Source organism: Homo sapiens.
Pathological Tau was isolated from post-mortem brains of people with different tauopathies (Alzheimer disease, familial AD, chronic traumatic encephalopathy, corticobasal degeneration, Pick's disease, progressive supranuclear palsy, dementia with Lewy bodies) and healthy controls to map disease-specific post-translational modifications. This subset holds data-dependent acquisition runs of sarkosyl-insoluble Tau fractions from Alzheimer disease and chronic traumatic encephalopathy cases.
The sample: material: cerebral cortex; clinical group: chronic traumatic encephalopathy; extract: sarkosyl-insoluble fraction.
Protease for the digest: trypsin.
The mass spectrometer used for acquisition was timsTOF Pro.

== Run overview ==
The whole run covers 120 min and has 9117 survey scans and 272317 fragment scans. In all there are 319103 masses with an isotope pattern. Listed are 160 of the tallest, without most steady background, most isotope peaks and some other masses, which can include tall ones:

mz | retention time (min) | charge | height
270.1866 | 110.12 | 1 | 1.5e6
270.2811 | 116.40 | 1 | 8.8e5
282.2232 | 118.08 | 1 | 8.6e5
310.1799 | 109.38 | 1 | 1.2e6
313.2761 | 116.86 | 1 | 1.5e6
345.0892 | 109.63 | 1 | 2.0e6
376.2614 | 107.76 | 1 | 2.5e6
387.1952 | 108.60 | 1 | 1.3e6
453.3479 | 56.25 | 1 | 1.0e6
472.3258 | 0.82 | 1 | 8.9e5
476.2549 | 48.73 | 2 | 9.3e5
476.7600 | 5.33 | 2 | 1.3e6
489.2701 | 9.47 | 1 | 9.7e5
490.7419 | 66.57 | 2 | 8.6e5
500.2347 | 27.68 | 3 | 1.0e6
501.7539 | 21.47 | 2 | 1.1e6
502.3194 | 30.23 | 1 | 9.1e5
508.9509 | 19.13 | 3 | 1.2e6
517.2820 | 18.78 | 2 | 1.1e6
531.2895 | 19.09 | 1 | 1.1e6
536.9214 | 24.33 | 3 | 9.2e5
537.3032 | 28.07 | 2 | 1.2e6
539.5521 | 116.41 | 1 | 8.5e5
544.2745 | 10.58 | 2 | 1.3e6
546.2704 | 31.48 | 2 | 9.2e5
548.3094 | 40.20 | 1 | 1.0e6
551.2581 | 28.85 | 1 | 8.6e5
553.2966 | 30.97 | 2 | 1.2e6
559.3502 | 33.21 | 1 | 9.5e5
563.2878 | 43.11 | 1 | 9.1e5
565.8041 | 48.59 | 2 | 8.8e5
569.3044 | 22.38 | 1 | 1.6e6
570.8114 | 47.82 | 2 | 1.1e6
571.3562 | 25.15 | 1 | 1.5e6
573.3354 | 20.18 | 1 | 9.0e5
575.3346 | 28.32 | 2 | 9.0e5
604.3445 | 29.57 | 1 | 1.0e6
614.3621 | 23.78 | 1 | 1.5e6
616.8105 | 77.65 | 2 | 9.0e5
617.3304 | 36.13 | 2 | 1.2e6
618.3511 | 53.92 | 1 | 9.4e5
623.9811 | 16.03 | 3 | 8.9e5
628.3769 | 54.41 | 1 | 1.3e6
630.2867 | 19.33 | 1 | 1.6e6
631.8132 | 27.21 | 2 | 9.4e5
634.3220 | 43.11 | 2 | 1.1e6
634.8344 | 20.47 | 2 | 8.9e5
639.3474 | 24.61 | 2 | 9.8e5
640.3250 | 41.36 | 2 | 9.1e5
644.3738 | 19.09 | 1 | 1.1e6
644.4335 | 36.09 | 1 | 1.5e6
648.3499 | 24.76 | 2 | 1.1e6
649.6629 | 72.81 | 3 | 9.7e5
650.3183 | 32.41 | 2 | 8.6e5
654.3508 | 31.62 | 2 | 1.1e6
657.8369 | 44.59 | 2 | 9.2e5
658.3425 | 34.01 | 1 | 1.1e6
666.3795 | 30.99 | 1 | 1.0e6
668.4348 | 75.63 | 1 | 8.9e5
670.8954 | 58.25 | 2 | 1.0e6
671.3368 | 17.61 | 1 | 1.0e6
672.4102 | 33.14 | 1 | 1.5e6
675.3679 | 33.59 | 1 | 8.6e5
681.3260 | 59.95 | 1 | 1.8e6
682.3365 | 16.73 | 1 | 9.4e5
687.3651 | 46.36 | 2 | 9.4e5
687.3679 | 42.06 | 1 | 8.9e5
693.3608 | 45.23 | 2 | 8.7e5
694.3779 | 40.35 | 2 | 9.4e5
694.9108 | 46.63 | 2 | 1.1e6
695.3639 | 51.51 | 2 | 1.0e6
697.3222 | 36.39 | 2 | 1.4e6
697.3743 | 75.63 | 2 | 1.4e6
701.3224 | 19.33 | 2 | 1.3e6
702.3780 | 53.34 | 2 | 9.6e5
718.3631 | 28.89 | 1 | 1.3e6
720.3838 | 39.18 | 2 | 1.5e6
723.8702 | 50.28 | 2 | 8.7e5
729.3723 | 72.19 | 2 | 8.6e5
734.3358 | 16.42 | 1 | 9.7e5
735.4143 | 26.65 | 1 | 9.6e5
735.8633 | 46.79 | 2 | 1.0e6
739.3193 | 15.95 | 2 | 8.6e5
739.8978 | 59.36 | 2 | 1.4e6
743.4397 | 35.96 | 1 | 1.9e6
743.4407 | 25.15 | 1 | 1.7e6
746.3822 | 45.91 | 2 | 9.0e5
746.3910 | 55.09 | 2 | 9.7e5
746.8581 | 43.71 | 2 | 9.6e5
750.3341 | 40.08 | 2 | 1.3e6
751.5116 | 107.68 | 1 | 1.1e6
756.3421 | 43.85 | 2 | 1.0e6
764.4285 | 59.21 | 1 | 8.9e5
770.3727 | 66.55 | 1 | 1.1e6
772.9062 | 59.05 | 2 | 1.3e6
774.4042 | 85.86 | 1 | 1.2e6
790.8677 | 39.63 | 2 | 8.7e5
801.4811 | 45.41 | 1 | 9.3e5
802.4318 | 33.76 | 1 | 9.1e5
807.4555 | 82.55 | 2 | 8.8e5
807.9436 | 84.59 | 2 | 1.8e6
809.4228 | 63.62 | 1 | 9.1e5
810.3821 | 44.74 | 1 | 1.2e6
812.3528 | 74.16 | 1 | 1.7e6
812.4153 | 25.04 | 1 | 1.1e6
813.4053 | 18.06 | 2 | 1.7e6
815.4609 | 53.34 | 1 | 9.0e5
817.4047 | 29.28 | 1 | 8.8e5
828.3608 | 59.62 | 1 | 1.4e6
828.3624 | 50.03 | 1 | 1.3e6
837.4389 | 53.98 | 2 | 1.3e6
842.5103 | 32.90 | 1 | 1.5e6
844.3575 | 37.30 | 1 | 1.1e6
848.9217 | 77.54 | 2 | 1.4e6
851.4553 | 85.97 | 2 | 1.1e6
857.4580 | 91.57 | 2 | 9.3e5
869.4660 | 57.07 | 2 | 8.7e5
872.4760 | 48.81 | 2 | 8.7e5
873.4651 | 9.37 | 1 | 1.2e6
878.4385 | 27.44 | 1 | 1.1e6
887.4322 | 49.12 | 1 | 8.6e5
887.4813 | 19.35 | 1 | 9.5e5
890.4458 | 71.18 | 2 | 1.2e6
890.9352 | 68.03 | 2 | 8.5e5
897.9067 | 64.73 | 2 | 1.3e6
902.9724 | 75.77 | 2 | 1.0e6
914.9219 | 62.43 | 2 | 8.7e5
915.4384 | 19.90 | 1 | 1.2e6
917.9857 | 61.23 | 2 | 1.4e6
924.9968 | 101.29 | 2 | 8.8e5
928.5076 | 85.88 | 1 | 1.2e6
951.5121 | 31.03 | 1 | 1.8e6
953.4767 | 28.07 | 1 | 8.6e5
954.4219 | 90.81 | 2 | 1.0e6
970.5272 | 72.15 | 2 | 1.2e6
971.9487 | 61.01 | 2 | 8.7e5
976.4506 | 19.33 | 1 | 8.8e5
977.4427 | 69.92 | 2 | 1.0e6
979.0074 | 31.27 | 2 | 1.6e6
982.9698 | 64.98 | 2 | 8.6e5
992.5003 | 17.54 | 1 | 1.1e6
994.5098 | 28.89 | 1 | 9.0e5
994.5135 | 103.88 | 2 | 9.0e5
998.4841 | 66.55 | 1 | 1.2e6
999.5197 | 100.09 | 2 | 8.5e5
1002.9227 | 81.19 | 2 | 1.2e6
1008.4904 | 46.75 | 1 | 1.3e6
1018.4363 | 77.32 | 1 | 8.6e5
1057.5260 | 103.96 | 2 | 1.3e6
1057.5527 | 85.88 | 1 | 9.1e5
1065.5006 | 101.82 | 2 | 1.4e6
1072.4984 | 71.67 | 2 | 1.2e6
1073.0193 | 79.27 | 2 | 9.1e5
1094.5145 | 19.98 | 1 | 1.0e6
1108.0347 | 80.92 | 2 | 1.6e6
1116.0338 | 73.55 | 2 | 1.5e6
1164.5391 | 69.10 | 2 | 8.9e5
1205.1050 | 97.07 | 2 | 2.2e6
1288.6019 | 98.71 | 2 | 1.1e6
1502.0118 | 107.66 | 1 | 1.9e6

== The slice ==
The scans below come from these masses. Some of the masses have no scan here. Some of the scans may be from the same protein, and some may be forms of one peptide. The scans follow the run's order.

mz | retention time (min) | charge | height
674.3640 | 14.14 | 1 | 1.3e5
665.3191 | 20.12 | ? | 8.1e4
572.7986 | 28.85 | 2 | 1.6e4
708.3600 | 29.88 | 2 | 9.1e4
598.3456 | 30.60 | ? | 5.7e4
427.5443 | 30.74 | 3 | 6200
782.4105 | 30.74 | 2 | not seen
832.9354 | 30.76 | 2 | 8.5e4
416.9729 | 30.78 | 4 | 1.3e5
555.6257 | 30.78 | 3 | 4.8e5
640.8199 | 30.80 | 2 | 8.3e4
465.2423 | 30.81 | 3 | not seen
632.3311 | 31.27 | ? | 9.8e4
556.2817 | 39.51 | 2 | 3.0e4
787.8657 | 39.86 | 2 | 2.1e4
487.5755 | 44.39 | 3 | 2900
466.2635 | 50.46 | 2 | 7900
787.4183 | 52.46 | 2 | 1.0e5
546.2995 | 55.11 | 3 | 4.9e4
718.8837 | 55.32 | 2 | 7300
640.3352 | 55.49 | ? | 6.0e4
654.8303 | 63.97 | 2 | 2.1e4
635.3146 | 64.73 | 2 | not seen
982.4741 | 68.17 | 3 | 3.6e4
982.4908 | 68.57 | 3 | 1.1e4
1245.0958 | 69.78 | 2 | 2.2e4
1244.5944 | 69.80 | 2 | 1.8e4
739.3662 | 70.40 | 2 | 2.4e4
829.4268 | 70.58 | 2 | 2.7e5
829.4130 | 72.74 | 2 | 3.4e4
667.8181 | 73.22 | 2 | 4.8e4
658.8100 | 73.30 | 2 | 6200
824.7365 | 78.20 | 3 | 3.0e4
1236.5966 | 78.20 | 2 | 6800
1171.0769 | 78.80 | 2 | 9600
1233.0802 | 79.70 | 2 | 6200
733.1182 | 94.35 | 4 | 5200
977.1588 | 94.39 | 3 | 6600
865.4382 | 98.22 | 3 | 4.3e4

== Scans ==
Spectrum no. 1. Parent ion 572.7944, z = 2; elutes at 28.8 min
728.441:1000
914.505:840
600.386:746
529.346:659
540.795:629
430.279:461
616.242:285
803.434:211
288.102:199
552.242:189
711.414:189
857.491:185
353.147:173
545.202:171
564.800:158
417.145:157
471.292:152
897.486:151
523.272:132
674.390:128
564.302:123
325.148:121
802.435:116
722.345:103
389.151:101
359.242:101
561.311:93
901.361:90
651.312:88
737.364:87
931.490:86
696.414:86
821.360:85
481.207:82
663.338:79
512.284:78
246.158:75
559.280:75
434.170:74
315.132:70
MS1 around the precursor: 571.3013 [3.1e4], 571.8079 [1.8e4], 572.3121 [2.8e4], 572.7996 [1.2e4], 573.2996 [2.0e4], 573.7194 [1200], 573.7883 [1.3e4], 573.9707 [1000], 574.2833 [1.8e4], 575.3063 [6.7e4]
Fragment matches: y2 +AR (246.158), y3 +L (359.242), y4 +A (430.279), y5 +V (529.346), y6 +A (600.386), y7 +Q (728.441), y8 +E (857.491), y9 +G (914.505), y10(2+) +M (523.272), b3 +(+27.99)-AMG (288.102), b4 +E (417.145), b5 +Q (545.202), b6 +A (616.242), y7-NH3 (711.414), y9-NH3 (897.486), a4 (389.151), int(GEQ) (315.132)
Interpretation: (+27.99)-AMGEQAVALAR
Assignment confidence: 90%
From: Propionyl-CoA carboxylase alpha chain, mitochondrial (PCCA, P05165)

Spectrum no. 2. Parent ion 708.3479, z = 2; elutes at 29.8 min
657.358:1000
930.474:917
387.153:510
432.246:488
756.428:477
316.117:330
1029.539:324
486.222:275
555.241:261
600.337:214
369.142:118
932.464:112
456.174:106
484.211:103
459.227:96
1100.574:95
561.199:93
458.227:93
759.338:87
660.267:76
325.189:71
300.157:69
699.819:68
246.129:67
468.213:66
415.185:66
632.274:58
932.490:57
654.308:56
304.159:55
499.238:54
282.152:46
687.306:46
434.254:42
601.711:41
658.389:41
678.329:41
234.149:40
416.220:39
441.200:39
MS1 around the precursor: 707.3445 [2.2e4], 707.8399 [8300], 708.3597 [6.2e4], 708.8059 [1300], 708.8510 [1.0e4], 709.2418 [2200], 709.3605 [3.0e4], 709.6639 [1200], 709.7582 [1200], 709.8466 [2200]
Fragment matches: y2 +SK (234.149), y4 +PT (432.246), y6 +PA (600.337), y7 +G (657.358), y8 +V (756.428), y9 +C(+71.04) (930.474), y10 +V (1029.539), y11 +A (1100.574), b3 +ADE (316.117), b4 +A (387.153), b5 +V (486.222), b6 +C(+71.04) (660.267), b7 +V (759.338), b4-H2O (369.142), b5-H2O (468.213), a5 (458.227), a6 (632.274), int(EAV) (300.157), int(VGPA) (325.189), int(DEAV) (415.185)
Interpretation: ADEAVC(+71.04)VGPAPTSK
Assignment confidence: 99%
From: Propionyl-CoA carboxylase alpha chain, mitochondrial (PCCA, P05165)

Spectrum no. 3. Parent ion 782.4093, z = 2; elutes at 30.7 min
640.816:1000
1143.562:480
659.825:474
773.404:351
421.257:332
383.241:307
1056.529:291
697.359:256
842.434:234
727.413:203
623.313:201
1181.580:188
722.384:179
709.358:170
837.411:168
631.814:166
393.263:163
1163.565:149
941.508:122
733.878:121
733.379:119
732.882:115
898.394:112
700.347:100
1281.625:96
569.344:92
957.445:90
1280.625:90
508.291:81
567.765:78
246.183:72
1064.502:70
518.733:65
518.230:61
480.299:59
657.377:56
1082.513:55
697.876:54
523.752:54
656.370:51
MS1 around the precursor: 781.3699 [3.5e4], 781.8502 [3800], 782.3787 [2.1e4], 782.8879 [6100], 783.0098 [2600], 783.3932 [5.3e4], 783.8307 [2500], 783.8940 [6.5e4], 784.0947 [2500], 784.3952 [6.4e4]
Fragment matches: y2 +VK (246.183), y3 +H (383.241), y5 +SV (569.344), y6 +S (656.370), y7 +A (727.413), y8 +D (842.434), y9 +V (941.508), y10 +D (1056.529), y11 +S (1143.562), y12 +H (1280.625), y12(2+) (640.816), y13(2+) +I (697.359), y14(2+) +A (732.882), b4 (421.257), b5 +S (508.291), b6 +D (623.313), b7 +V (722.384), b8 +D (837.411), b11 +ASS (1082.513), b12 +V (1181.580), b13(2+) +H (659.825), b14(2+) +V (709.358), y12-H2O(2+) (631.814), b11-H2O (1064.502), b12-H2O (1163.565), b14-H2O(2+) (700.347), a4 (393.263), precursor-H2O(2+) (773.404), y14(2+) 13C (733.379), y14(2+) 13C2 (733.878), y12 13C (1281.625)
Interpretation: VAIHSDVDASSVHVK
Assignment confidence: 99%
From: Propionyl-CoA carboxylase alpha chain, mitochondrial (PCCA, P05165)

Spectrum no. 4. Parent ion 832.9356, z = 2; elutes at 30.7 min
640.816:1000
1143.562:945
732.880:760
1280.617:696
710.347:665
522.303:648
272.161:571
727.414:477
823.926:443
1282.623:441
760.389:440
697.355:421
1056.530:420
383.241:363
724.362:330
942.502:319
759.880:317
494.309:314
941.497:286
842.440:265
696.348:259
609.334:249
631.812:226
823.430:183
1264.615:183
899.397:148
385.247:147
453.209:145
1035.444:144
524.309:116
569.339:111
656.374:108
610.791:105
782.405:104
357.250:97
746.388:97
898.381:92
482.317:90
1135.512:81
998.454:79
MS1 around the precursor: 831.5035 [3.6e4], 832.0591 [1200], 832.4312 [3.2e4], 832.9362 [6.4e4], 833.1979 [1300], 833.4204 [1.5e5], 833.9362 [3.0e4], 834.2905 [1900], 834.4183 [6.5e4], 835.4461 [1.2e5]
Relative to scan 3, the neutral mass is about 101.05 Da heavier. Shared peaks include that scan's y8, y9, y10, y11, y12, y12(2+), y13(2+) and y14(2+). Moved by the same mass: scan 3's b4 to 522.303 (b5 here), b5 to 609.334 (b6 here), b6 to 724.362 (b7 here), b7 to 823.430 (b8 here), b12 to 1282.623 (b13 here).
Fragment matches: y3 +HVK (383.241), y4 +V (482.317), y5 +S (569.339), y6 +S (656.374), y7 +A (727.414), y8 +D (842.440), y9 +V (941.497), y10 +D (1056.530), y11 +S (1143.562), y12 +H (1280.617), y12(2+) (640.816), y13(2+) +I (697.355), y14(2+) +A (732.880), y15(2+) +V (782.405), b3 +TVA (272.161), b4 +I (385.247), b5 +H (522.303), b6 +S (609.334), b7 +D (724.362), b8 +V (823.430), b13 (1282.623), b14(2+) +H (710.347), b15(2+) +V (759.880), y12-H2O(2+) (631.812), b13-H2O (1264.615), a4 (357.250), a5 (494.309), precursor-H2O(2+) (823.926), int(IHSD) (453.209), b15(2+) 13C (760.389), y9 13C (942.502)
Interpretation: TVAIHSDVDASSVHVK
Assignment confidence: 99%
From: Propionyl-CoA carboxylase alpha chain, mitochondrial (PCCA, P05165)

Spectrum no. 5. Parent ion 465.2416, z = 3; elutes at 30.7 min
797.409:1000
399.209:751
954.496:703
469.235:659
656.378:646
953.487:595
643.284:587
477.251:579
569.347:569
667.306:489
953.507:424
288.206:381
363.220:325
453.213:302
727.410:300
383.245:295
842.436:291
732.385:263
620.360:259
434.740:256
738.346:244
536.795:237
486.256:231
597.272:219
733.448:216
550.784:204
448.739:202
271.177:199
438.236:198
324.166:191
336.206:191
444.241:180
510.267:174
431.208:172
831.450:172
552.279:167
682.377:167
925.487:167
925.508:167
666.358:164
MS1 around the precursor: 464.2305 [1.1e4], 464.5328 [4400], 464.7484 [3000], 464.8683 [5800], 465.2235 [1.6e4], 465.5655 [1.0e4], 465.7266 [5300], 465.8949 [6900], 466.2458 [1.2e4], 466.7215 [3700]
Against scan 3, the neutral mass is about 170.10 Da lighter. Recurring here: that scan's y3, y5, y6, y7 and y8. Shifted by that mass: that scan's b6 to 453.213 (b4 here), b7 to 552.279 (b5 here), b8 to 667.306 (b6 here).
Fragment matches: y3 +HVK (383.245), y5 +SV (569.347), y6 +S (656.378), y7 +A (727.410), y8 +D (842.436), b4 (453.213), b5 +V (552.279), b6 +D (667.306), b7 +A (738.346), int(SVH) (324.166), int(VHV) (336.206)
Interpretation: IHSDVDASSVHVK
Assignment confidence: 99%
From: Propionyl-CoA carboxylase alpha chain, mitochondrial (PCCA, P05165)

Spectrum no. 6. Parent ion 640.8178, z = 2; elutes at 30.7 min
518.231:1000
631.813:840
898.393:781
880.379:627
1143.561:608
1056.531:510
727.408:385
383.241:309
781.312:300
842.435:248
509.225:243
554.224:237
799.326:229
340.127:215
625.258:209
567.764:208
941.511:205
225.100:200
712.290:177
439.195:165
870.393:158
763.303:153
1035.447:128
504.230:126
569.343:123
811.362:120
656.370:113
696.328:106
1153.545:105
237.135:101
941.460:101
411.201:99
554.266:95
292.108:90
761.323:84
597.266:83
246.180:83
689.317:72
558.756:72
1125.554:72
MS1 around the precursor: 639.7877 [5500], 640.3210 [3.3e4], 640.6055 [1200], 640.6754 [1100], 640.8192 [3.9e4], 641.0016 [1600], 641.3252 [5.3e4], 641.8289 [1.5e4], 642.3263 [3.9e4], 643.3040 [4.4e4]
Compared with scan 5, the neutral mass is about 113.08 Da lighter. Recurring here: scan 5's y3, y5, y6, y7 and y8. Moved by the same mass: scan 5's b4 to 340.127 (b3 here), b5 to 439.195 (b4 here), b6 to 554.224 (b5 here), b7 to 625.258 (b6 here).
Fragment matches: y2 +VK (246.180), y3 +H (383.241), y5 +SV (569.343), y6 +S (656.370), y7 +A (727.408), y8 +D (842.435), y9 +V (941.511), y10 +D (1056.531), y11 +S (1143.561), b2 +HS (225.100), b3 +D (340.127), b4 +V (439.195), b5 +D (554.224), b6 +A (625.258), b7 +S (712.290), b8 +S (799.326), b9 +V (898.393), b10 +H (1035.447), b10(2+) (518.231), b11(2+) +V (567.764), y11-H2O (1125.554), b8-H2O (781.312), b9-H2O (880.379), b10-H2O(2+) (509.225), b11-H2O(2+) (558.756), a4 (411.201), a6 (597.266), a9 (870.393), precursor-H2O(2+) (631.813), int(VH) (237.135)
Interpretation: HSDVDASSVHVK
Assignment confidence: 99%
From: Propionyl-CoA carboxylase alpha chain, mitochondrial (PCCA, P05165)

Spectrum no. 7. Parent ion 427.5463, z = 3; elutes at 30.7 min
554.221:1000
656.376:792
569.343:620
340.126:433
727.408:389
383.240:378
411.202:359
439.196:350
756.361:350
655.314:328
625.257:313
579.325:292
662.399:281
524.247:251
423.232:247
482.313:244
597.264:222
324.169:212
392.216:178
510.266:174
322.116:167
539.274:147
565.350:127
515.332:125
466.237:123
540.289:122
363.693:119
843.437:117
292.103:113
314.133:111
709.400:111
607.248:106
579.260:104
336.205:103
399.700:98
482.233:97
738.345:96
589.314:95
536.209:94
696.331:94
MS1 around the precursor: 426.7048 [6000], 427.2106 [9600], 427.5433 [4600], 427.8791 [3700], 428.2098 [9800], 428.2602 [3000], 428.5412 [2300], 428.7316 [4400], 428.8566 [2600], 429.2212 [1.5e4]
The same neutral mass as scan 6, at another charge and at about the same time. Recurring here: scan 6's b3, b4, b5, b6, y3, y5, y6 and y7.
Fragment matches: y3 +HVK (383.240), y4 +V (482.313), y5 +S (569.343), y6 +S (656.376), y7 +A (727.408), b3 +HSD (340.126), b4 +V (439.196), b5 +D (554.221), b6 +A (625.257), y7-H2O (709.400), b3-H2O (322.116), b5-H2O (536.209), b6-H2O (607.248), a4 (411.202), a6 (597.264), int(SVH) (324.169), int(VHV) (336.205)
Interpretation: HSDVDASSVHVK
Assignment confidence: 99%
From: Propionyl-CoA carboxylase alpha chain, mitochondrial (PCCA, P05165)

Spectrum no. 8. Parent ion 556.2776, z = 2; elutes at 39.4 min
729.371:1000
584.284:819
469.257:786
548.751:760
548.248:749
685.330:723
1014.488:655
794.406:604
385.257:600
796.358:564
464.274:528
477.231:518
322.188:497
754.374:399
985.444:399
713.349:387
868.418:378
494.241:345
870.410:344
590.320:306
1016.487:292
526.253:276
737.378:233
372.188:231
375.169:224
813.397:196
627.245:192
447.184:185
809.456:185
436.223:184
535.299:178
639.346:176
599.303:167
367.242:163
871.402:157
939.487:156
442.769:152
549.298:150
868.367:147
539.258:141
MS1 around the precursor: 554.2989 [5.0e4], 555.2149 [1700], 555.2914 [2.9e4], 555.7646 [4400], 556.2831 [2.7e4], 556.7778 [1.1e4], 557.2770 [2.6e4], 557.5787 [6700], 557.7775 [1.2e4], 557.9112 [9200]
Fragment matches: y4 (477.231), y5 +L (590.320), y6 +F (737.378), y7 +G (794.406), y9 +GY (1014.488), b4 (375.169), y3-H2O (372.188)
Interpretation: PGYGFLSENK
Assignment confidence: 99%
From: Propionyl-CoA carboxylase alpha chain, mitochondrial (PCCA, P05165)

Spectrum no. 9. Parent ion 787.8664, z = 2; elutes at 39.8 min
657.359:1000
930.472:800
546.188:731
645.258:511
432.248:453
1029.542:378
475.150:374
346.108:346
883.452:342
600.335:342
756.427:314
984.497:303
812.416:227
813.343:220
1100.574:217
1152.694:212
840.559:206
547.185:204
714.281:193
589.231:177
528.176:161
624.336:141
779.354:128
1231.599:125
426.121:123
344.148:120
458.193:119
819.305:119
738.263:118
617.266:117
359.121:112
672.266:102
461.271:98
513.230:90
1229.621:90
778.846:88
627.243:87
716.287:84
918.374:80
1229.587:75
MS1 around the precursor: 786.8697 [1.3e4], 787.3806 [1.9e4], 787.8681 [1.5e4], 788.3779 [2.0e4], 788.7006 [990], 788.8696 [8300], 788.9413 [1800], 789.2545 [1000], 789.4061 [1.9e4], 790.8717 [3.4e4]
Against scan 2, this peptide measures about 159.04 Da heavier. Recurring here: that scan's y4, y6, y7, y8, y9, y10 and y11. Moved by the same mass: that scan's b3 to 475.150 (b4 here), b4 to 546.188 (b5 here), b5 to 645.258 (b6 here), b6 to 819.305 (b7 here), b7 to 918.374 (b8 here).
Fragment matches: y4 (432.248), y6 +PA (600.335), y7 +G (657.359), y8 +V (756.427), y9 +C(+71.04) (930.472), y10 +V (1029.542), y11 +A (1100.574), y12 +E (1229.621), b3 +(+27.99)-MAD (346.108), b4 +E (475.150), b5 +A (546.188), b6 +V (645.258), b7 +C(+71.04) (819.305), b8 +V (918.374), b5-H2O (528.176), b6-H2O (627.243), a6 (617.266), precursor-NH3(2+) (779.354)
Interpretation: (+27.99)-MADEAVC(+71.04)VGPAPTSK
Assignment confidence: 85%
From: Propionyl-CoA carboxylase alpha chain, mitochondrial (PCCA, P05165)

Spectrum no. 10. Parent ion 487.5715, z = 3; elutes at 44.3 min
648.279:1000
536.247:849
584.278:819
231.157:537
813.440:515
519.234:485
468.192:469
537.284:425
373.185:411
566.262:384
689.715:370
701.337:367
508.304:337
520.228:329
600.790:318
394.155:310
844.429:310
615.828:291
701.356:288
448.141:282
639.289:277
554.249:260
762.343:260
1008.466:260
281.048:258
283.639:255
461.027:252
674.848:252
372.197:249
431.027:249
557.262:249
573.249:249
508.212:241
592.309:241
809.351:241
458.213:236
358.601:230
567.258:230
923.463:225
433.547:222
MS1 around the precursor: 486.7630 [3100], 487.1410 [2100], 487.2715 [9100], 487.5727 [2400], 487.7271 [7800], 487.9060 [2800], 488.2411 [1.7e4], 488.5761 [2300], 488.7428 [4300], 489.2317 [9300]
Fragment matches: nothing assigned
Interpretation: no peptide assigned

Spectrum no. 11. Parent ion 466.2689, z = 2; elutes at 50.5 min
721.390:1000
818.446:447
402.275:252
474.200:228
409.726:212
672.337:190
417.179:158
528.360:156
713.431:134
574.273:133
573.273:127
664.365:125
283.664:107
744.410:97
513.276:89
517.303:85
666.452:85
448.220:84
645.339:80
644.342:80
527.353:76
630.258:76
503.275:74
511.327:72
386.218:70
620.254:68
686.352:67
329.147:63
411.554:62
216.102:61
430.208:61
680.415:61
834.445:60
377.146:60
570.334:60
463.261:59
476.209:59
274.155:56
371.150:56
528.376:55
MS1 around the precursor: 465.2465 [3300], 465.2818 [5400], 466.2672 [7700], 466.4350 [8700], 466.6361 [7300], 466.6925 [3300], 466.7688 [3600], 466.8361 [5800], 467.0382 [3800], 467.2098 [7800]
Fragment matches: y4 (402.275), y5 +D (517.303), y6 +F (664.365), y7 +G (721.390), y8 +P (818.446), y8(2+) (409.726), b7 (686.352), int(GFDG) (377.146), int(PGFD) (417.179), int(PGFDG) (474.200), int(PGFDGV) (573.273)
Interpretation: IPGFDGVVK
Assignment confidence: 99%
From: Propionyl-CoA carboxylase alpha chain, mitochondrial (PCCA, P05165)

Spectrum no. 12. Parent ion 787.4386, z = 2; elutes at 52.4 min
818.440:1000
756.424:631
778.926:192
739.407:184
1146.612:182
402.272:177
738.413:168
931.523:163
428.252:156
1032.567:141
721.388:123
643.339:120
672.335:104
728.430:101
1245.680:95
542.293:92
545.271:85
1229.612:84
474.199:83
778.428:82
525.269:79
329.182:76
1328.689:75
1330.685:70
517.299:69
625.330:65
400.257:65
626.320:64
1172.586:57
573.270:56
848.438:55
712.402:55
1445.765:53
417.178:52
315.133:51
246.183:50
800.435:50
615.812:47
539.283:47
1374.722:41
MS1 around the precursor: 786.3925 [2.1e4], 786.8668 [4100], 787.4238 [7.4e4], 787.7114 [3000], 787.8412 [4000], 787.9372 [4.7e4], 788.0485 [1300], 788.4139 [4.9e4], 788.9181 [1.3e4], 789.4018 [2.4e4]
Relative to scan 11, this peptide measures about 642.34 Da heavier. Shared peaks include scan 11's y4, y5, y7 and y8. Moved by the same mass: scan 11's b7 to 1328.689 (b13 here).
Fragment matches: y2 +VK (246.183), y4 +GV (402.272), y5 +D (517.299), y7 +GF (721.388), y8 +P (818.440), y9 +I (931.523), y10 +T (1032.567), y11 +N (1146.612), y12 +V (1245.680), y13 +E (1374.722), y14 +A (1445.765), b3 +KAE (329.182), b4 +V (428.252), b5 +N (542.293), b6 +T (643.339), b7 +I (756.424), b11 (1172.586), b12 +G (1229.612), b13 +V (1328.689), y8-H2O (800.435), b5-NH3 (525.269), b6-H2O (625.330), b6-NH3 (626.320), b7-H2O (738.413), b7-NH3 (739.407), a4 (400.257), a7 (728.430), precursor-H2O(2+) (778.428), precursor-NH3(2+) (778.926), int(PGFD) (417.178), int(PGFDG) (474.199), int(PGFDGV) (573.270)
Interpretation: KAEVNTIPGFDGVVK
Assignment confidence: 99%
From: Propionyl-CoA carboxylase alpha chain, mitochondrial (PCCA, P05165)

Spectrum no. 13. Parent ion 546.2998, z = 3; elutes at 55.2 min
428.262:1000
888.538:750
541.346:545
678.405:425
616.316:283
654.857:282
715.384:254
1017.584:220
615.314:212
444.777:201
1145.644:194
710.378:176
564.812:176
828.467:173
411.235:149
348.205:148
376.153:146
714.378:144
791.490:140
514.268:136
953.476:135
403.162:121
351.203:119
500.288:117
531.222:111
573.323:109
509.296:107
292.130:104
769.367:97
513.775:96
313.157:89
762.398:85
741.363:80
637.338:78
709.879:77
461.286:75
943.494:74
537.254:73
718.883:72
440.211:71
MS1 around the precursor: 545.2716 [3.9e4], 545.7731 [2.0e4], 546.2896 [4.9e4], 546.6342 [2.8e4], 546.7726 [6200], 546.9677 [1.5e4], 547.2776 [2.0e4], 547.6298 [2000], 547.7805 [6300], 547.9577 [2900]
Fragment matches: y4 (428.262), y5 +L (541.346), y6 +H (678.405), y7 +L (791.490), y8 +P (888.538), y8(2+) (444.777), y9 +E (1017.584), y9(2+) (509.296), y10 +Q (1145.644), y10(2+) (573.323), y11(2+) +Y (654.857), y12(2+) +Q (718.883), y13(2+) +S (762.398), y4-NH3 (411.235), y9-H2O(2+) (500.288), y10-NH3(2+) (564.812), y12-H2O(2+) (709.879), y12-NH3(2+) (710.378), int(QY) (292.130), int(PLH) (348.205), int(PLHL) (461.286)
Interpretation: LSQYQEPLHLPGVR
Assignment confidence: 99%
From: Propionyl-CoA carboxylase alpha chain, mitochondrial (PCCA, P05165)
Likely also present: M(+15.99)DLVTYFGK [z=2] - y3 (351.203), b3 (376.153), y4 (514.268), y5 (615.314), y6 (714.378)

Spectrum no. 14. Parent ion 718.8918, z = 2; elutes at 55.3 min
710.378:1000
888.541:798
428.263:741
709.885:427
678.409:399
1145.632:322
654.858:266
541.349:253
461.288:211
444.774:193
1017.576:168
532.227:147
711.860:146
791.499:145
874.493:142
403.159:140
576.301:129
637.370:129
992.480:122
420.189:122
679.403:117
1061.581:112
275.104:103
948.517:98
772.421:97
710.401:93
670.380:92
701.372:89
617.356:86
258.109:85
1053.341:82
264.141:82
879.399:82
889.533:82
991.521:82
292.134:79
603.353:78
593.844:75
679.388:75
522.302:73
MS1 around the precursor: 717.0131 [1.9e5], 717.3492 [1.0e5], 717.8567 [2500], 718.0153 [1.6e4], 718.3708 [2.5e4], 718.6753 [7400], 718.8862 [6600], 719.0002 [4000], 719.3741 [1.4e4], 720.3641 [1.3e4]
Against scan 13, the neutral mass is about 200.11 Da lighter. The peaks in common include scan 13's y5, y6, y7, y8, y8(2+), y9, y10 and y11(2+).
Fragment matches: y4 (428.263), y5 +L (541.349), y6 +H (678.409), y7 +L (791.499), y8 +P (888.541), y8(2+) (444.774), y9 +E (1017.576), y10 +Q (1145.632), y11(2+) +Y (654.858), b2 +QY (292.134), b3 +Q (420.189), b2-NH3 (275.104), b3-NH3 (403.159), b7-NH3 (879.399), b8-NH3 (992.480), precursor-H2O(2+) (709.885), precursor-NH3(2+) (710.378), int(QE) (258.109), int(PLHL) (461.288)
Interpretation: QYQEPLHLPGVR
Assignment confidence: 99%
From: Propionyl-CoA carboxylase alpha chain, mitochondrial (PCCA, P05165)

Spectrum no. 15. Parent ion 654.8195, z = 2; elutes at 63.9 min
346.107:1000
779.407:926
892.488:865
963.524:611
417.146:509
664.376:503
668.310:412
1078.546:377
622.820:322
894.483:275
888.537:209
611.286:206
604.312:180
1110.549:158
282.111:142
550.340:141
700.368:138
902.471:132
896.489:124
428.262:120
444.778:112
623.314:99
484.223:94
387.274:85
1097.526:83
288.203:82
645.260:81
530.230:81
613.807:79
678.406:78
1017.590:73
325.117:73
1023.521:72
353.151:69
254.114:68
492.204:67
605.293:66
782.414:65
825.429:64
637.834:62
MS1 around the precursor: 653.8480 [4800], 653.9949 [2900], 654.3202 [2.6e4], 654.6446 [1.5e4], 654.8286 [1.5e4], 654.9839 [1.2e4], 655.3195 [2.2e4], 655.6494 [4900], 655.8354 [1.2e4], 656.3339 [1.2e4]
Fragment matches: y2 +IR (288.203), y3 +V (387.274), y4 +Y (550.340), y5 +N (664.376), y6 +D (779.407), y7 +L (892.488), y8 +A (963.524), y9 +D (1078.546), b3 +(+27.99)-MAD (346.107), b4 +A (417.146), b5 +L (530.230), b6 +D (645.260)
Interpretation: (+27.99)-MADALDNYVIR
Assignment confidence: 85%
From: Propionyl-CoA carboxylase alpha chain, mitochondrial (PCCA, P05165)

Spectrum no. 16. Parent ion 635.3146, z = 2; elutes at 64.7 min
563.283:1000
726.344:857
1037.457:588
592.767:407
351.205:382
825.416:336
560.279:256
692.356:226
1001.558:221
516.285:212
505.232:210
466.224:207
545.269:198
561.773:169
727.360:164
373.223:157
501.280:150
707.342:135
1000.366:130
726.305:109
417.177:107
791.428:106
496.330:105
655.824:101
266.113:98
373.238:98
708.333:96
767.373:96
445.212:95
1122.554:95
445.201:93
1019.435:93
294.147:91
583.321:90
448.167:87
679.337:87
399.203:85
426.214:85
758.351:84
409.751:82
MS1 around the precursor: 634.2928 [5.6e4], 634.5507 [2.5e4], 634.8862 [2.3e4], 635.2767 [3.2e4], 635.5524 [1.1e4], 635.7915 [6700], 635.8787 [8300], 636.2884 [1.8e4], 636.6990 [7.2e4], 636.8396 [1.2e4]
Fragment matches: y3 +GFK (351.205), y4 +D (466.224), y5 +P (563.283), y6 +Y (726.344), y7 +V (825.416), y9(2+) +S(-18.01)D (505.232), y10 +L (1122.554), y10(2+) (561.773), b4 (445.212), b6 +VY (707.342), y5-H2O (545.269), y6-H2O (708.333), int(PDGF) (417.177)
Interpretation: FLS(-18.01)DVYPDGFK
Assignment confidence: 45%
Could also be: FLSD(-18.01)VYPDGFK, probability 40%
These differ only in where the modification sits.
From: Propionyl-CoA carboxylase alpha chain, mitochondrial (PCCA, P05165)

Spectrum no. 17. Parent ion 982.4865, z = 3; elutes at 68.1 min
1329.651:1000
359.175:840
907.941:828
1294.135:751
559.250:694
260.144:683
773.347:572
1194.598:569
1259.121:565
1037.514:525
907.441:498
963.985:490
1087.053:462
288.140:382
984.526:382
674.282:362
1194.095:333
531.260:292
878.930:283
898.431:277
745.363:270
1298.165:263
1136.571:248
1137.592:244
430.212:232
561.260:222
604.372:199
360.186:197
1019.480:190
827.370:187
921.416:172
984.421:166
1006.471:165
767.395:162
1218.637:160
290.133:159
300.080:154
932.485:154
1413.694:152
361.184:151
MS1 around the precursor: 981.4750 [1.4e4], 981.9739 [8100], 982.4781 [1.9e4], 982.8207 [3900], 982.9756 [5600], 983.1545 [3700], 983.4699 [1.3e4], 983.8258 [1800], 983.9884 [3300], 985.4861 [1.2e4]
Fragment matches: y5 (604.372), y16(2+) (878.930), y17(2+) +G (907.441), y18(2+) +I (963.985), y19(2+) +F (1037.514), y20(2+) +V (1087.053), y21(2+) +V (1136.571), y22(2+) +D (1194.095), y24(2+) +AE (1294.135), y25(2+) +A (1329.651), b2 +C(+71.04)L (288.140), b3 +A (359.175), b4 +A (430.212), b5 +E (559.250), b6 +D (674.282), b7 +V (773.347), b9 +VF (1019.480), y17-H2O(2+) (898.431), a2 (260.144), a5 (531.260), y17(2+) 13C (907.941), y22(2+) 13C (1194.598)
Interpretation: C(+71.04)LAAEDVVFIGPDTHAIQAM(+15.99)GDKIESK
Assignment confidence: 90%
From: Propionyl-CoA carboxylase alpha chain, mitochondrial (PCCA, P05165)

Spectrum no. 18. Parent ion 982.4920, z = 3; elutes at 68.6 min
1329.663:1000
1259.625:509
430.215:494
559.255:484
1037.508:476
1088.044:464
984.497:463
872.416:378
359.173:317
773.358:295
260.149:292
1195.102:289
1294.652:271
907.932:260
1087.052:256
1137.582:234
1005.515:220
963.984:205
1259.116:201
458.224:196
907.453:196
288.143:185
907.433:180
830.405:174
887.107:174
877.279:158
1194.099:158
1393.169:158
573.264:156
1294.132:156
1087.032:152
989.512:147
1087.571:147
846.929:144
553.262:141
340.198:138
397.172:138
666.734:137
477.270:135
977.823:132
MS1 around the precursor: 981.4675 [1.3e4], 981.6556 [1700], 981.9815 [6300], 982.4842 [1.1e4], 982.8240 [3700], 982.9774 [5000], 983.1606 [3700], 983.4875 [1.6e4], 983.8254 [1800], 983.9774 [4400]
Same precursor as scan 17 and at about the same time. Shared peaks include that scan's b7, y17(2+), y18(2+), y19(2+), y20(2+), y22(2+), y24(2+) and y25(2+).
Fragment matches: y15(2+) (830.405), y17(2+) +GP (907.433), y18(2+) +I (963.984), y19(2+) +F (1037.508), y20(2+) +V (1087.052), y22(2+) +DV (1194.099), y24(2+) +AE (1294.132), y25(2+) +A (1329.663), b2 +C(+71.04)L (288.143), b3 +A (359.173), b4 +A (430.215), b5 +E (559.255), b7 +DV (773.358), b8 +V (872.416), y10-NH3(2+) (553.262), y19-CH4SO(2+) (1005.515), y17(2+) 13C (907.932)
Interpretation: C(+71.04)LAAEDVVFIGPDTHAIQAM(+15.99)GDKIESK
Assignment confidence: 90%
From: Propionyl-CoA carboxylase alpha chain, mitochondrial (PCCA, P05165)

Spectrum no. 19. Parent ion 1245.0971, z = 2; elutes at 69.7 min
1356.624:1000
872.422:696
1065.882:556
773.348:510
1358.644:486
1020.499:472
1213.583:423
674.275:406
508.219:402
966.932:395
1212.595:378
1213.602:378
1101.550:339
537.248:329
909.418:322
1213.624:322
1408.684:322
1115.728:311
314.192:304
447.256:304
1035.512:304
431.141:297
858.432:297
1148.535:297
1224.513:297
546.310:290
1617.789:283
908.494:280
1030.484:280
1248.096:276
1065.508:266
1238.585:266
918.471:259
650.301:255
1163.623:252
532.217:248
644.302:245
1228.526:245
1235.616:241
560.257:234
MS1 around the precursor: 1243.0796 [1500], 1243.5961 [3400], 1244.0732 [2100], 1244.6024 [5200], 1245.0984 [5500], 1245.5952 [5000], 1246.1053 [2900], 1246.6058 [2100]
Fragment matches: nothing assigned
Interpretation: not identified

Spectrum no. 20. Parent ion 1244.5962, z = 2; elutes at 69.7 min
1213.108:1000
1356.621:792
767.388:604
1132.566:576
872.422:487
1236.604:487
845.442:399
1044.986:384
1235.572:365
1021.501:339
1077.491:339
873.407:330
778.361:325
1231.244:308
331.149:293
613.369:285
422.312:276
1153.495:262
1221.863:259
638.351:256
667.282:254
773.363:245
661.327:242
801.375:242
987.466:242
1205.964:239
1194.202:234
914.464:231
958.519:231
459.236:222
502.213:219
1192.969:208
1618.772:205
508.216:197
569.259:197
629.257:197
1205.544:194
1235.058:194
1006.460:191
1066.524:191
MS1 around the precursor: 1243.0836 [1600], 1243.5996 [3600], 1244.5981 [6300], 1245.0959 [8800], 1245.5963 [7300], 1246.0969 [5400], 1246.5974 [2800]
Fragment matches: y7 (778.361), y13 (1356.621), b7 (773.363), b8 +V (872.422), b10 +FI (1132.566), precursor-H2O(2+) (1235.572)
Interpretation: C(+71.04)LAAEDVVFIGPDTHAIQAM(+15.99)GDK
Assignment confidence: 60%
From: Propionyl-CoA carboxylase alpha chain, mitochondrial (PCCA, P05165), if the peptide is right

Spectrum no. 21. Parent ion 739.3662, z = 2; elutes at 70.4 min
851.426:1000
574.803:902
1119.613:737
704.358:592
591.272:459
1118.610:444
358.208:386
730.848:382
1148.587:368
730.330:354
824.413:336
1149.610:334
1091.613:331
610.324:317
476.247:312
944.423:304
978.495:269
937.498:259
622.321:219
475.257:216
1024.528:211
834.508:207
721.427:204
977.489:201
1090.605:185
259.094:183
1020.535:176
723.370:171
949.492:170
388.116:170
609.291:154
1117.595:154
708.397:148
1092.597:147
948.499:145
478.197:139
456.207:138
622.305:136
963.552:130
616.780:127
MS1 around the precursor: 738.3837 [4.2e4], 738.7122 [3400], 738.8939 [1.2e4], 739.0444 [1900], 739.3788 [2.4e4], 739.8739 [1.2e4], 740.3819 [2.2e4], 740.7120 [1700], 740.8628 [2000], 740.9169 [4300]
Fragment matches: y4 (476.247), y5 +D (591.272), y6 +L (704.358), y7 +F (851.426), y10 +PSI (1148.587), y10(2+) (574.803), y11(2+) +A (610.324), b2 +EE (259.094), b6-H2O (609.291), precursor-NH3(2+) (730.848)
Interpretation: EEAPSIFLDAETR
Assignment confidence: 99%
From: Propionyl-CoA carboxylase alpha chain, mitochondrial (PCCA, P05165)

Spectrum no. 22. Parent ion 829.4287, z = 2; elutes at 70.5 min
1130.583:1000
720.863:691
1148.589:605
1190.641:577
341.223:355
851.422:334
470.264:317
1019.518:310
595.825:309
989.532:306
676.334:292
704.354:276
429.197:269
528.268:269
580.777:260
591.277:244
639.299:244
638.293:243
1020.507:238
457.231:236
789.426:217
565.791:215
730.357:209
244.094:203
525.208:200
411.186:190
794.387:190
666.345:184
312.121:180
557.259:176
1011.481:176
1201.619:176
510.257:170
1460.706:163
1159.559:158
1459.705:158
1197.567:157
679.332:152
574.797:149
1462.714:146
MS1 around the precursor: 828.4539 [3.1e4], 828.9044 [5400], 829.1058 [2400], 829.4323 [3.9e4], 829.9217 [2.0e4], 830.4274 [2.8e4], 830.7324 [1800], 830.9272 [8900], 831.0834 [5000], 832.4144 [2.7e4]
Fragment matches: y5 (591.277), y6 +L (704.354), y7 +F (851.422), y10 +PS(-18.01)I (1130.583), y10(2+) (565.791), y11 +A (1201.619), y13 +EE (1459.705), y13(2+) (730.357), b4 (457.231), b5 +A (528.268), b5-H2O (510.257), b7-H2O (676.334), b8-H2O (789.426), int(VEEA) (429.197), y13 13C (1460.706)
Interpretation: VVEEAPS(-18.01)IFLDAETR
Assignment confidence: 40%
From: Propionyl-CoA carboxylase alpha chain, mitochondrial (PCCA, P05165), if the peptide is right

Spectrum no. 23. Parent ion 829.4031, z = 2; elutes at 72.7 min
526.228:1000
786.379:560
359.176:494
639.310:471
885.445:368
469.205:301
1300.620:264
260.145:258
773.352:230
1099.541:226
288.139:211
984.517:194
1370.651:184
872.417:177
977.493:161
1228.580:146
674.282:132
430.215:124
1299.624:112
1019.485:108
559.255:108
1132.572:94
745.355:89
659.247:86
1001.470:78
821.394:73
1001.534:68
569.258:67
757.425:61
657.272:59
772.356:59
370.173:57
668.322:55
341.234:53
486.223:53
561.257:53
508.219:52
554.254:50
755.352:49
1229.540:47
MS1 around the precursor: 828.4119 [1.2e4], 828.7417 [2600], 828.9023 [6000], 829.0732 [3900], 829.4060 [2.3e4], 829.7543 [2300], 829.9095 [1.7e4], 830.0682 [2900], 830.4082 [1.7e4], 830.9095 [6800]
Against scan 17, the neutral mass is about 1287.65 Da lighter. Recurring here: scan 17's b2, b3, b4, b5, b6, b7 and b9.
Fragment matches: y4 (469.205), y5 +G (526.228), y6 +I (639.310), y7 +F (786.379), y8 +V (885.445), y9 +V (984.517), y10 +D (1099.541), y11 +E (1228.580), y12 +A (1299.624), y13 +A (1370.651), b2 +C(+71.04)L (288.139), b3 +A (359.176), b4 +A (430.215), b5 +E (559.255), b6 +D (674.282), b7 +V (773.352), b8 +V (872.417), b9 +F (1019.485), b10 +I (1132.572), y5-H2O (508.219), b9-H2O (1001.470), a2 (260.145), a7 (745.355)
Interpretation: C(+71.04)LAAEDVVFIGPDTH
Assignment confidence: 99%
From: Propionyl-CoA carboxylase alpha chain, mitochondrial (PCCA, P05165)

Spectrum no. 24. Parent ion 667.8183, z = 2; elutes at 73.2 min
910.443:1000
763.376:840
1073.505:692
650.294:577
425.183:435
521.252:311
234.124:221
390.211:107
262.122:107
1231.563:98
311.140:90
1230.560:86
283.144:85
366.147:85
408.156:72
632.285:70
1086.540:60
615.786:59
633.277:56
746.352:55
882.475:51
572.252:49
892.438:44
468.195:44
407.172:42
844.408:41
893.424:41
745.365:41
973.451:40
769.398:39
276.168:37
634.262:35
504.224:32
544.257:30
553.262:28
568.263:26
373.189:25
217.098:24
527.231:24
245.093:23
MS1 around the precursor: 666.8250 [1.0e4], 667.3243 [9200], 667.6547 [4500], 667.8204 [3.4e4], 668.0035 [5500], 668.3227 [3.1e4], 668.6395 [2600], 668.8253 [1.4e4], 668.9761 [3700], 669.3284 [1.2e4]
Fragment matches: y2 +TR (276.168), y3 +N (390.211), y4 +M (521.252), y5 +E (650.294), y6 +L (763.376), y7 +F (910.443), y8 +Y (1073.505), b2 +NF (262.122), b3 +Y (425.183), b4 +F (572.252), y3-NH3 (373.189), y4-NH3 (504.224), y5-H2O (632.285), y6-H2O (745.365), y6-NH3 (746.352), y7-H2O (892.438), y7-NH3 (893.424), b2-NH3 (245.093), b3-H2O (407.172), b3-NH3 (408.156), a2 (234.124), a4 (544.257), int(FY-CO) (283.144), int(FY) (311.140)
Interpretation: NFYFLEMNTR
Assignment confidence: 99%
From: Propionyl-CoA carboxylase alpha chain, mitochondrial (PCCA, P05165)

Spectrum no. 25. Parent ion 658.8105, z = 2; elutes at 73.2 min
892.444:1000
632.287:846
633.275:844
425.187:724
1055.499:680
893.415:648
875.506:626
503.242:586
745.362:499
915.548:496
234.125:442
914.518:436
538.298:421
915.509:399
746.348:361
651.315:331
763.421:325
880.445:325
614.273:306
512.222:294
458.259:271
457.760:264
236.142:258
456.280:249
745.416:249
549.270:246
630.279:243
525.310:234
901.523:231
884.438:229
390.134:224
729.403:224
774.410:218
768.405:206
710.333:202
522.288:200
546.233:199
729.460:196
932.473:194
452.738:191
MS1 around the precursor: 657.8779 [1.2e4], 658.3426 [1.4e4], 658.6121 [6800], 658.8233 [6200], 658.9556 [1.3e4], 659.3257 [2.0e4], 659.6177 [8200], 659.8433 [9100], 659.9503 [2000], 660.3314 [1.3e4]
Relative to scan 24, the neutral mass is about 18.02 Da lighter. Recurring here: that scan's b3. Shifted by that mass: scan 24's y4 to 503.242, y5 to 632.287, y6 to 745.362, y7 to 892.444, y8 to 1055.499.
Fragment matches: y4 (503.242), y5 +E (632.287), y6 +L (745.362), y7 +F (892.444), y8 +Y (1055.499), b3 +NFY (425.187), y5-H2O (614.273), a2 (234.125)
Interpretation: NFYFLEMNT(-18.01)R
Assignment confidence: 85%
From: Propionyl-CoA carboxylase alpha chain, mitochondrial (PCCA, P05165)

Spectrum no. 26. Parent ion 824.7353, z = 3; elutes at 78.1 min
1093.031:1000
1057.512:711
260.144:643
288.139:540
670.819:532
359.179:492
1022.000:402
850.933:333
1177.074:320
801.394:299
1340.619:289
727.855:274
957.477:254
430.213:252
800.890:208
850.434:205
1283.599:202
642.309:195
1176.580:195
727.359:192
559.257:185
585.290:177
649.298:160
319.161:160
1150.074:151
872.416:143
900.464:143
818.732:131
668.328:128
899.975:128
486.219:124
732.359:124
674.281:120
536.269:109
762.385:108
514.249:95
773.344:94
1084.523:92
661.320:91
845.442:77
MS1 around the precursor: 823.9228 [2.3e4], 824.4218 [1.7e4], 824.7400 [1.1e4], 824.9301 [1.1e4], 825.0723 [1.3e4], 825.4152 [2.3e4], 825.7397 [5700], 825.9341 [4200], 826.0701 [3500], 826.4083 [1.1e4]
Compared with scan 23, the neutral mass is about 814.39 Da heavier. The peaks in common include scan 23's b2, b3, b4, b5, b6, b7 and b8. Moved by the same mass: that scan's y4 to 1283.599 (y12 here), y5 to 1340.619 (y13 here).
Fragment matches: y3 +GDK (319.161), y6 +QAM (649.298), y7 +I (762.385), y10(2+) +THA (536.269), y12 +PD (1283.599), y12(2+) (642.309), y13 +G (1340.619), y13(2+) (670.819), y14(2+) +I (727.359), y15(2+) +F (800.890), y16(2+) +V (850.434), y17(2+) +V (899.975), y18(2+) +D (957.477), y19(2+) +E (1022.000), y20(2+) +A (1057.512), y21(2+) +A (1093.031), b2 +C(+71.04)L (288.139), b3 +A (359.179), b4 +A (430.213), b5 +E (559.257), b6 +D (674.281), b7 +V (773.344), b8 +V (872.416), y21-NH3(2+) (1084.523), a2 (260.144), precursor-H2O(3+) (818.732), y14(2+) 13C (727.855), y15(2+) 13C (801.394), y16(2+) 13C (850.933)
Interpretation: C(+71.04)LAAEDVVFIGPDTHAIQAMGDK
Assignment confidence: 99%
From: Propionyl-CoA carboxylase alpha chain, mitochondrial (PCCA, P05165)

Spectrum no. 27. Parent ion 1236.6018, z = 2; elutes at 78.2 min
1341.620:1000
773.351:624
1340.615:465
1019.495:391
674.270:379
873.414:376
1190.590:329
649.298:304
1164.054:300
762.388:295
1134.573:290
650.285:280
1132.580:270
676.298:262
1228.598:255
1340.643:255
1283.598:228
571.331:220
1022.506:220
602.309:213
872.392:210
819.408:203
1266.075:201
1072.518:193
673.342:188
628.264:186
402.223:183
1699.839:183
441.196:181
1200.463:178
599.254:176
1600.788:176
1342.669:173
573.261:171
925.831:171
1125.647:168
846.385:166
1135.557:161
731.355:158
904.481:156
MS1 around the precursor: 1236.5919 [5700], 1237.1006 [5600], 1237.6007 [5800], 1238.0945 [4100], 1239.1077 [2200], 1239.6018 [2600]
The same neutral mass as scan 26, at another charge and at about the same time. Recurring here: that scan's b6, b7, y6, y7, y12 and y13.
Fragment matches: y6 (649.298), y7 +I (762.388), y12 (1283.598), y13 +G (1340.615), y15 +FI (1600.788), y16 +V (1699.839), b6 (674.270), b7 +V (773.351), b9 +VF (1019.495), b10 +I (1132.580)
Interpretation: C(+71.04)LAAEDVVFIGPDTHAIQAMGDK
Assignment confidence: 90%
From: Propionyl-CoA carboxylase alpha chain, mitochondrial (PCCA, P05165)

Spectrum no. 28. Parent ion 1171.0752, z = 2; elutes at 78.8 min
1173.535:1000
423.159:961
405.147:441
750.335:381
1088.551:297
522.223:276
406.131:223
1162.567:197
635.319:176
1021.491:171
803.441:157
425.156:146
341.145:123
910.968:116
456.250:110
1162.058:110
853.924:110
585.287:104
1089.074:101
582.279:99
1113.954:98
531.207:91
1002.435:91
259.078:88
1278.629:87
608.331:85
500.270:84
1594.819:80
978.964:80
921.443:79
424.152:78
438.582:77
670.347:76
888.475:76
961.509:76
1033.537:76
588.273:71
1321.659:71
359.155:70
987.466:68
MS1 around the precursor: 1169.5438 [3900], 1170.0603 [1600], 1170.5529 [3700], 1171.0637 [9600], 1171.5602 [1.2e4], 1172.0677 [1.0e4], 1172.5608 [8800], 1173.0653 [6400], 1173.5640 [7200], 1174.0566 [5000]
Fragment matches: y3 +QEM(+15.99) (423.159), y4 +V (522.223), y6 +DL (750.335), y9 +TGL (1021.491), b7 (803.441), b9 +TE (1033.537), b15(2+) (853.924), b19(2+) (1088.551), y3-CH4SO (359.155), y3-H2O (405.147), y3-NH3 (406.131), precursor-H2O(2+) (1162.058), precursor-NH3(2+) (1162.567), int(DLVQ) (456.250)
Interpretation: LQVEHPVTEC(+71.04)ITGLDLVQEM(+15.99)
Assignment confidence: 90%
From: Propionyl-CoA carboxylase alpha chain, mitochondrial (PCCA, P05165)

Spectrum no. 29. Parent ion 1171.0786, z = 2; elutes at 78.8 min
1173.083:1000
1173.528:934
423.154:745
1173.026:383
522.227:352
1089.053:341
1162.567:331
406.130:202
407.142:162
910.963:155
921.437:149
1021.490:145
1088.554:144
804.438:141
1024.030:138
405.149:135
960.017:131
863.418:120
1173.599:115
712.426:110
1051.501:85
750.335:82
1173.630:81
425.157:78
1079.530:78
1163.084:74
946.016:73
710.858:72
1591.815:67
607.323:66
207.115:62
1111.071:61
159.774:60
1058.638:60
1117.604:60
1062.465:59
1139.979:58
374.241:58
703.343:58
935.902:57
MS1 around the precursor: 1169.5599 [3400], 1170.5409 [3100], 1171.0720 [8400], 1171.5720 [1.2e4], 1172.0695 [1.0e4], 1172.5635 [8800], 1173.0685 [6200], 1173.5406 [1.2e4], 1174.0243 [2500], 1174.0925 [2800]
Same precursor as scan 28 and at about the same time. Shared peaks include scan 28's b19(2+), y3, y4, y6 and y9.
Fragment matches: y3 +QEM(+15.99) (423.154), y4 +V (522.227), y6 +DL (750.335), y7 +L (863.418), y9 +TG (1021.490), b5 (607.323), b14 (1591.815), b17(2+) +DLV (960.017), b18(2+) +Q (1024.030), b19(2+) +E (1088.554), y3-H2O (405.149), y3-NH3 (406.130), precursor-NH3(2+) (1162.567), b19(2+) 13C (1089.053)
Interpretation: LQVEHPVTEC(+71.04)ITGLDLVQEM(+15.99)
Assignment confidence: 90%
From: Propionyl-CoA carboxylase alpha chain, mitochondrial (PCCA, P05165)

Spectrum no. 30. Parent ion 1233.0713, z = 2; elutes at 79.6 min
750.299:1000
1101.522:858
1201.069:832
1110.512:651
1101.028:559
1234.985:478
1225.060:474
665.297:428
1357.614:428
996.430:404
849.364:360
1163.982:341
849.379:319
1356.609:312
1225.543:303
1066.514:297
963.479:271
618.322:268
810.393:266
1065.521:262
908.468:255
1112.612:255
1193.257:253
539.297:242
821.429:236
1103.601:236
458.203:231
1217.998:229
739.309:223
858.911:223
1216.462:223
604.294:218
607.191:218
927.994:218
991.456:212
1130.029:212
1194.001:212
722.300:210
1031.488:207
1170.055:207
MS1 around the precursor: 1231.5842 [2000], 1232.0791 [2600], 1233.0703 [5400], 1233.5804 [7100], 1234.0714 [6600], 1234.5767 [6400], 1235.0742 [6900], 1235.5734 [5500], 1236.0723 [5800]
Fragment matches: y6 (665.297), y13 (1356.609), y20(2+) (1065.521), y21(2+) +A (1101.028), b7 (750.299), b8 +V (849.364), b9 +F (996.430), b19-H2O(2+) (991.456), a7 (722.300), precursor-CH4SO(2+) (1201.069), y21(2+) 13C (1101.522), y13 13C (1357.614)
Interpretation: C(+47.98)LAAEDVVFIGPDTHAIQAM(+15.99)GDK
Assignment confidence: 35%
From: Propionyl-CoA carboxylase alpha chain, mitochondrial (PCCA, P05165), if the peptide is right

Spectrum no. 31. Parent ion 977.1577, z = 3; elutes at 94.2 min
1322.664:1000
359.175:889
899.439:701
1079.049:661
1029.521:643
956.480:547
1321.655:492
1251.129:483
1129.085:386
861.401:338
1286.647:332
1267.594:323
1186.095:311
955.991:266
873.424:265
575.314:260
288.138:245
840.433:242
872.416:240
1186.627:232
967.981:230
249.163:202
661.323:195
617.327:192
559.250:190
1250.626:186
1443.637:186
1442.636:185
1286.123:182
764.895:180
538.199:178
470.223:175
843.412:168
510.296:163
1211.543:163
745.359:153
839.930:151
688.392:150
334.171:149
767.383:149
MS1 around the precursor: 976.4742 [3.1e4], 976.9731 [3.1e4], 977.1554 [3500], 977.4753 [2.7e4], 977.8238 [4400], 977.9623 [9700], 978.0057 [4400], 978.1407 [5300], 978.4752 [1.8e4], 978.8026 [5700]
Relative to scan 17, the neutral mass is about 15.99 Da lighter. The peaks in common include scan 17's b2, b3 and b5. Moved by the same mass, divided by the ion's charge: that scan's y17(2+) to 899.439, y18(2+) to 955.991, y19(2+) to 1029.521, y20(2+) to 1079.049, y22(2+) to 1186.095.
Fragment matches: y14(2+) (764.895), y17(2+) +GPD (899.439), y18(2+) +I (955.991), y19(2+) +F (1029.521), y20(2+) +V (1079.049), y22(2+) +DV (1186.095), y23(2+) +E (1250.626), y24(2+) +A (1286.123), y25(2+) +A (1321.655), b2 +C(+71.04)L (288.138), b3 +A (359.175), b5 +AE (559.250), b8 +DVV (872.416), b12 (1286.647), b18-NH3(2+) (967.981), b8 13C (873.424), y23(2+) 13C (1251.129)
Interpretation: C(+71.04)LAAEDVVFIGPDTHAIQAMGDKIESK
Assignment confidence: 90%
From: Propionyl-CoA carboxylase alpha chain, mitochondrial (PCCA, P05165)

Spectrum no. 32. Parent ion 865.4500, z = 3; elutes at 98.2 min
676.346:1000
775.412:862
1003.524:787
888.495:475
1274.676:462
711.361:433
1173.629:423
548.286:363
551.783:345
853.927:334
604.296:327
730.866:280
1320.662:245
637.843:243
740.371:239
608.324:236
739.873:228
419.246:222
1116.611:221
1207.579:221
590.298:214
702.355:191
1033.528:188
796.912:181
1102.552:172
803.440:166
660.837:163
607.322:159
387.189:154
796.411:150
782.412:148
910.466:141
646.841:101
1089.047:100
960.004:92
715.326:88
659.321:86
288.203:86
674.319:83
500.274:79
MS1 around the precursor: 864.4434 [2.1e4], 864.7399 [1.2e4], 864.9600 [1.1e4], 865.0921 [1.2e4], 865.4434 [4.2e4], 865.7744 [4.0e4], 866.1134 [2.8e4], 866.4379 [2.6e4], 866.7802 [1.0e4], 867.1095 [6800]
Relative to scan 29, this peptide measures about 253.19 Da heavier. Recurring here: that scan's b5 and b17(2+). Moved by the same mass: that scan's y3 to 676.346 (y5 here), y4 to 775.412 (y6 here), y6 to 1003.524 (y8 here), y7 to 1116.611 (y9 here), y9 to 1274.676 (y11 here).
Fragment matches: y2 +IR (288.203), y3 +M (419.246), y4 +E (548.286), y5 +Q (676.346), y6 +V (775.412), y7 +L (888.495), y8 +D (1003.524), y9 +L (1116.611), y10 +G (1173.629), y11 +T (1274.676), y11(2+) (637.843), b5 (607.322), b7 +PV (803.440), b9 +TE (1033.528), b10 +C(+71.04) (1207.579), b10(2+) (604.296), b11 +I (1320.662), b11(2+) (660.837), b12(2+) +T (711.361), b13(2+) +G (739.873), b14(2+) +L (796.411), b15(2+) +D (853.927), b16(2+) +L (910.466), b17(2+) +V (960.004), y5-NH3 (659.321), b5-NH3 (590.298), b12-H2O(2+) (702.355), b13-H2O(2+) (730.866), int(TGLD) (387.189), b13(2+) 13C (740.371), b14(2+) 13C (796.912)
Interpretation: LQVEHPVTEC(+71.04)ITGLDLVQEMIR
Assignment confidence: 99%
From: Propionyl-CoA carboxylase alpha chain, mitochondrial (PCCA, P05165)

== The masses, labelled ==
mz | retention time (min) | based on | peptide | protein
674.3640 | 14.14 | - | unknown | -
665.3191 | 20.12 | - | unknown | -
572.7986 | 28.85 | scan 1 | (+27.99)-AMGEQAVALAR | PCCA
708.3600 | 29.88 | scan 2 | ADEAVC(+71.04)VGPAPTSK | PCCA
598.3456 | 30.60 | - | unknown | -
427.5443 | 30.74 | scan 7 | HSDVDASSVHVK | PCCA
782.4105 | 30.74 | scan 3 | VAIHSDVDASSVHVK | PCCA
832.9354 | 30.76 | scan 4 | TVAIHSDVDASSVHVK | PCCA
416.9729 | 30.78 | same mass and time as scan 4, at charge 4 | TVAIHSDVDASSVHVK | PCCA
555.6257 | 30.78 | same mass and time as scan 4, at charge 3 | TVAIHSDVDASSVHVK | PCCA
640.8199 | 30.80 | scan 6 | HSDVDASSVHVK | PCCA
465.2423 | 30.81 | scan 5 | IHSDVDASSVHVK | PCCA
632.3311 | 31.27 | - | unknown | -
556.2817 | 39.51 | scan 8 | PGYGFLSENK | PCCA
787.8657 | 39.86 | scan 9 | (+27.99)-MADEAVC(+71.04)VGPAPTSK | PCCA
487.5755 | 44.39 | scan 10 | unknown | -
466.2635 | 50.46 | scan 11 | IPGFDGVVK | PCCA
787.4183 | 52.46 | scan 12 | KAEVNTIPGFDGVVK | PCCA
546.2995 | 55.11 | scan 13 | LSQYQEPLHLPGVR | PCCA
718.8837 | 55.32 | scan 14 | QYQEPLHLPGVR | PCCA
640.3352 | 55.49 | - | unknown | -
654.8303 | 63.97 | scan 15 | (+27.99)-MADALDNYVIR | PCCA
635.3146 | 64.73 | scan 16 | FLS(-18.01)DVYPDGFK (site uncertain) | PCCA
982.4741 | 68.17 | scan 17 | C(+71.04)LAAEDVVFIGPDTHAIQAM(+15.99)GDKIESK | PCCA
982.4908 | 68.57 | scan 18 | C(+71.04)LAAEDVVFIGPDTHAIQAM(+15.99)GDKIESK | PCCA
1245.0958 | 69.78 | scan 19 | unknown | -
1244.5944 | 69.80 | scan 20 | C(+71.04)LAAEDVVFIGPDTHAIQAM(+15.99)GDK (uncertain) | PCCA, if the peptide is right
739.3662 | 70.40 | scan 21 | EEAPSIFLDAETR | PCCA
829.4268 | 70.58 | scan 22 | VVEEAPS(-18.01)IFLDAETR (only a guess) | PCCA, if the peptide is right
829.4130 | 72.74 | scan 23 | C(+71.04)LAAEDVVFIGPDTH | PCCA
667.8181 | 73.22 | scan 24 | NFYFLEMNTR | PCCA
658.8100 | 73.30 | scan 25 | NFYFLEMNT(-18.01)R | PCCA
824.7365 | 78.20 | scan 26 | C(+71.04)LAAEDVVFIGPDTHAIQAMGDK | PCCA
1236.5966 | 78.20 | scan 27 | C(+71.04)LAAEDVVFIGPDTHAIQAMGDK | PCCA
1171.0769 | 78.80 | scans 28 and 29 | LQVEHPVTEC(+71.04)ITGLDLVQEM(+15.99) | PCCA
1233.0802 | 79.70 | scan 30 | C(+47.98)LAAEDVVFIGPDTHAIQAM(+15.99)GDK (only a guess) | PCCA, if the peptide is right
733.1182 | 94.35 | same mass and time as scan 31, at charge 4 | C(+71.04)LAAEDVVFIGPDTHAIQAMGDKIESK | PCCA
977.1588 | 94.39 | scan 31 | C(+71.04)LAAEDVVFIGPDTHAIQAMGDKIESK | PCCA
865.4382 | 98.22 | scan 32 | LQVEHPVTEC(+71.04)ITGLDLVQEMIR | PCCA

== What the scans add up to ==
- Scans 1, 2, 3, 4, 5, 6, 7, 8, 9, 11, 12, 13, 14, 15, 16, 17, 18, 21, 23, 24, 25, 26, 27, 28, 29, 31 and 32: 21 peptides of Propionyl-CoA carboxylase alpha chain, mitochondrial (PCCA, P05165). These scans cover residues 89-119, 141-150, 155-181, 186-200, 301-313, 315-325, 344-375, 417-430, 466-476 and 503-513 of its 728 residues. Scans 20, 22 and 30 may belong here too.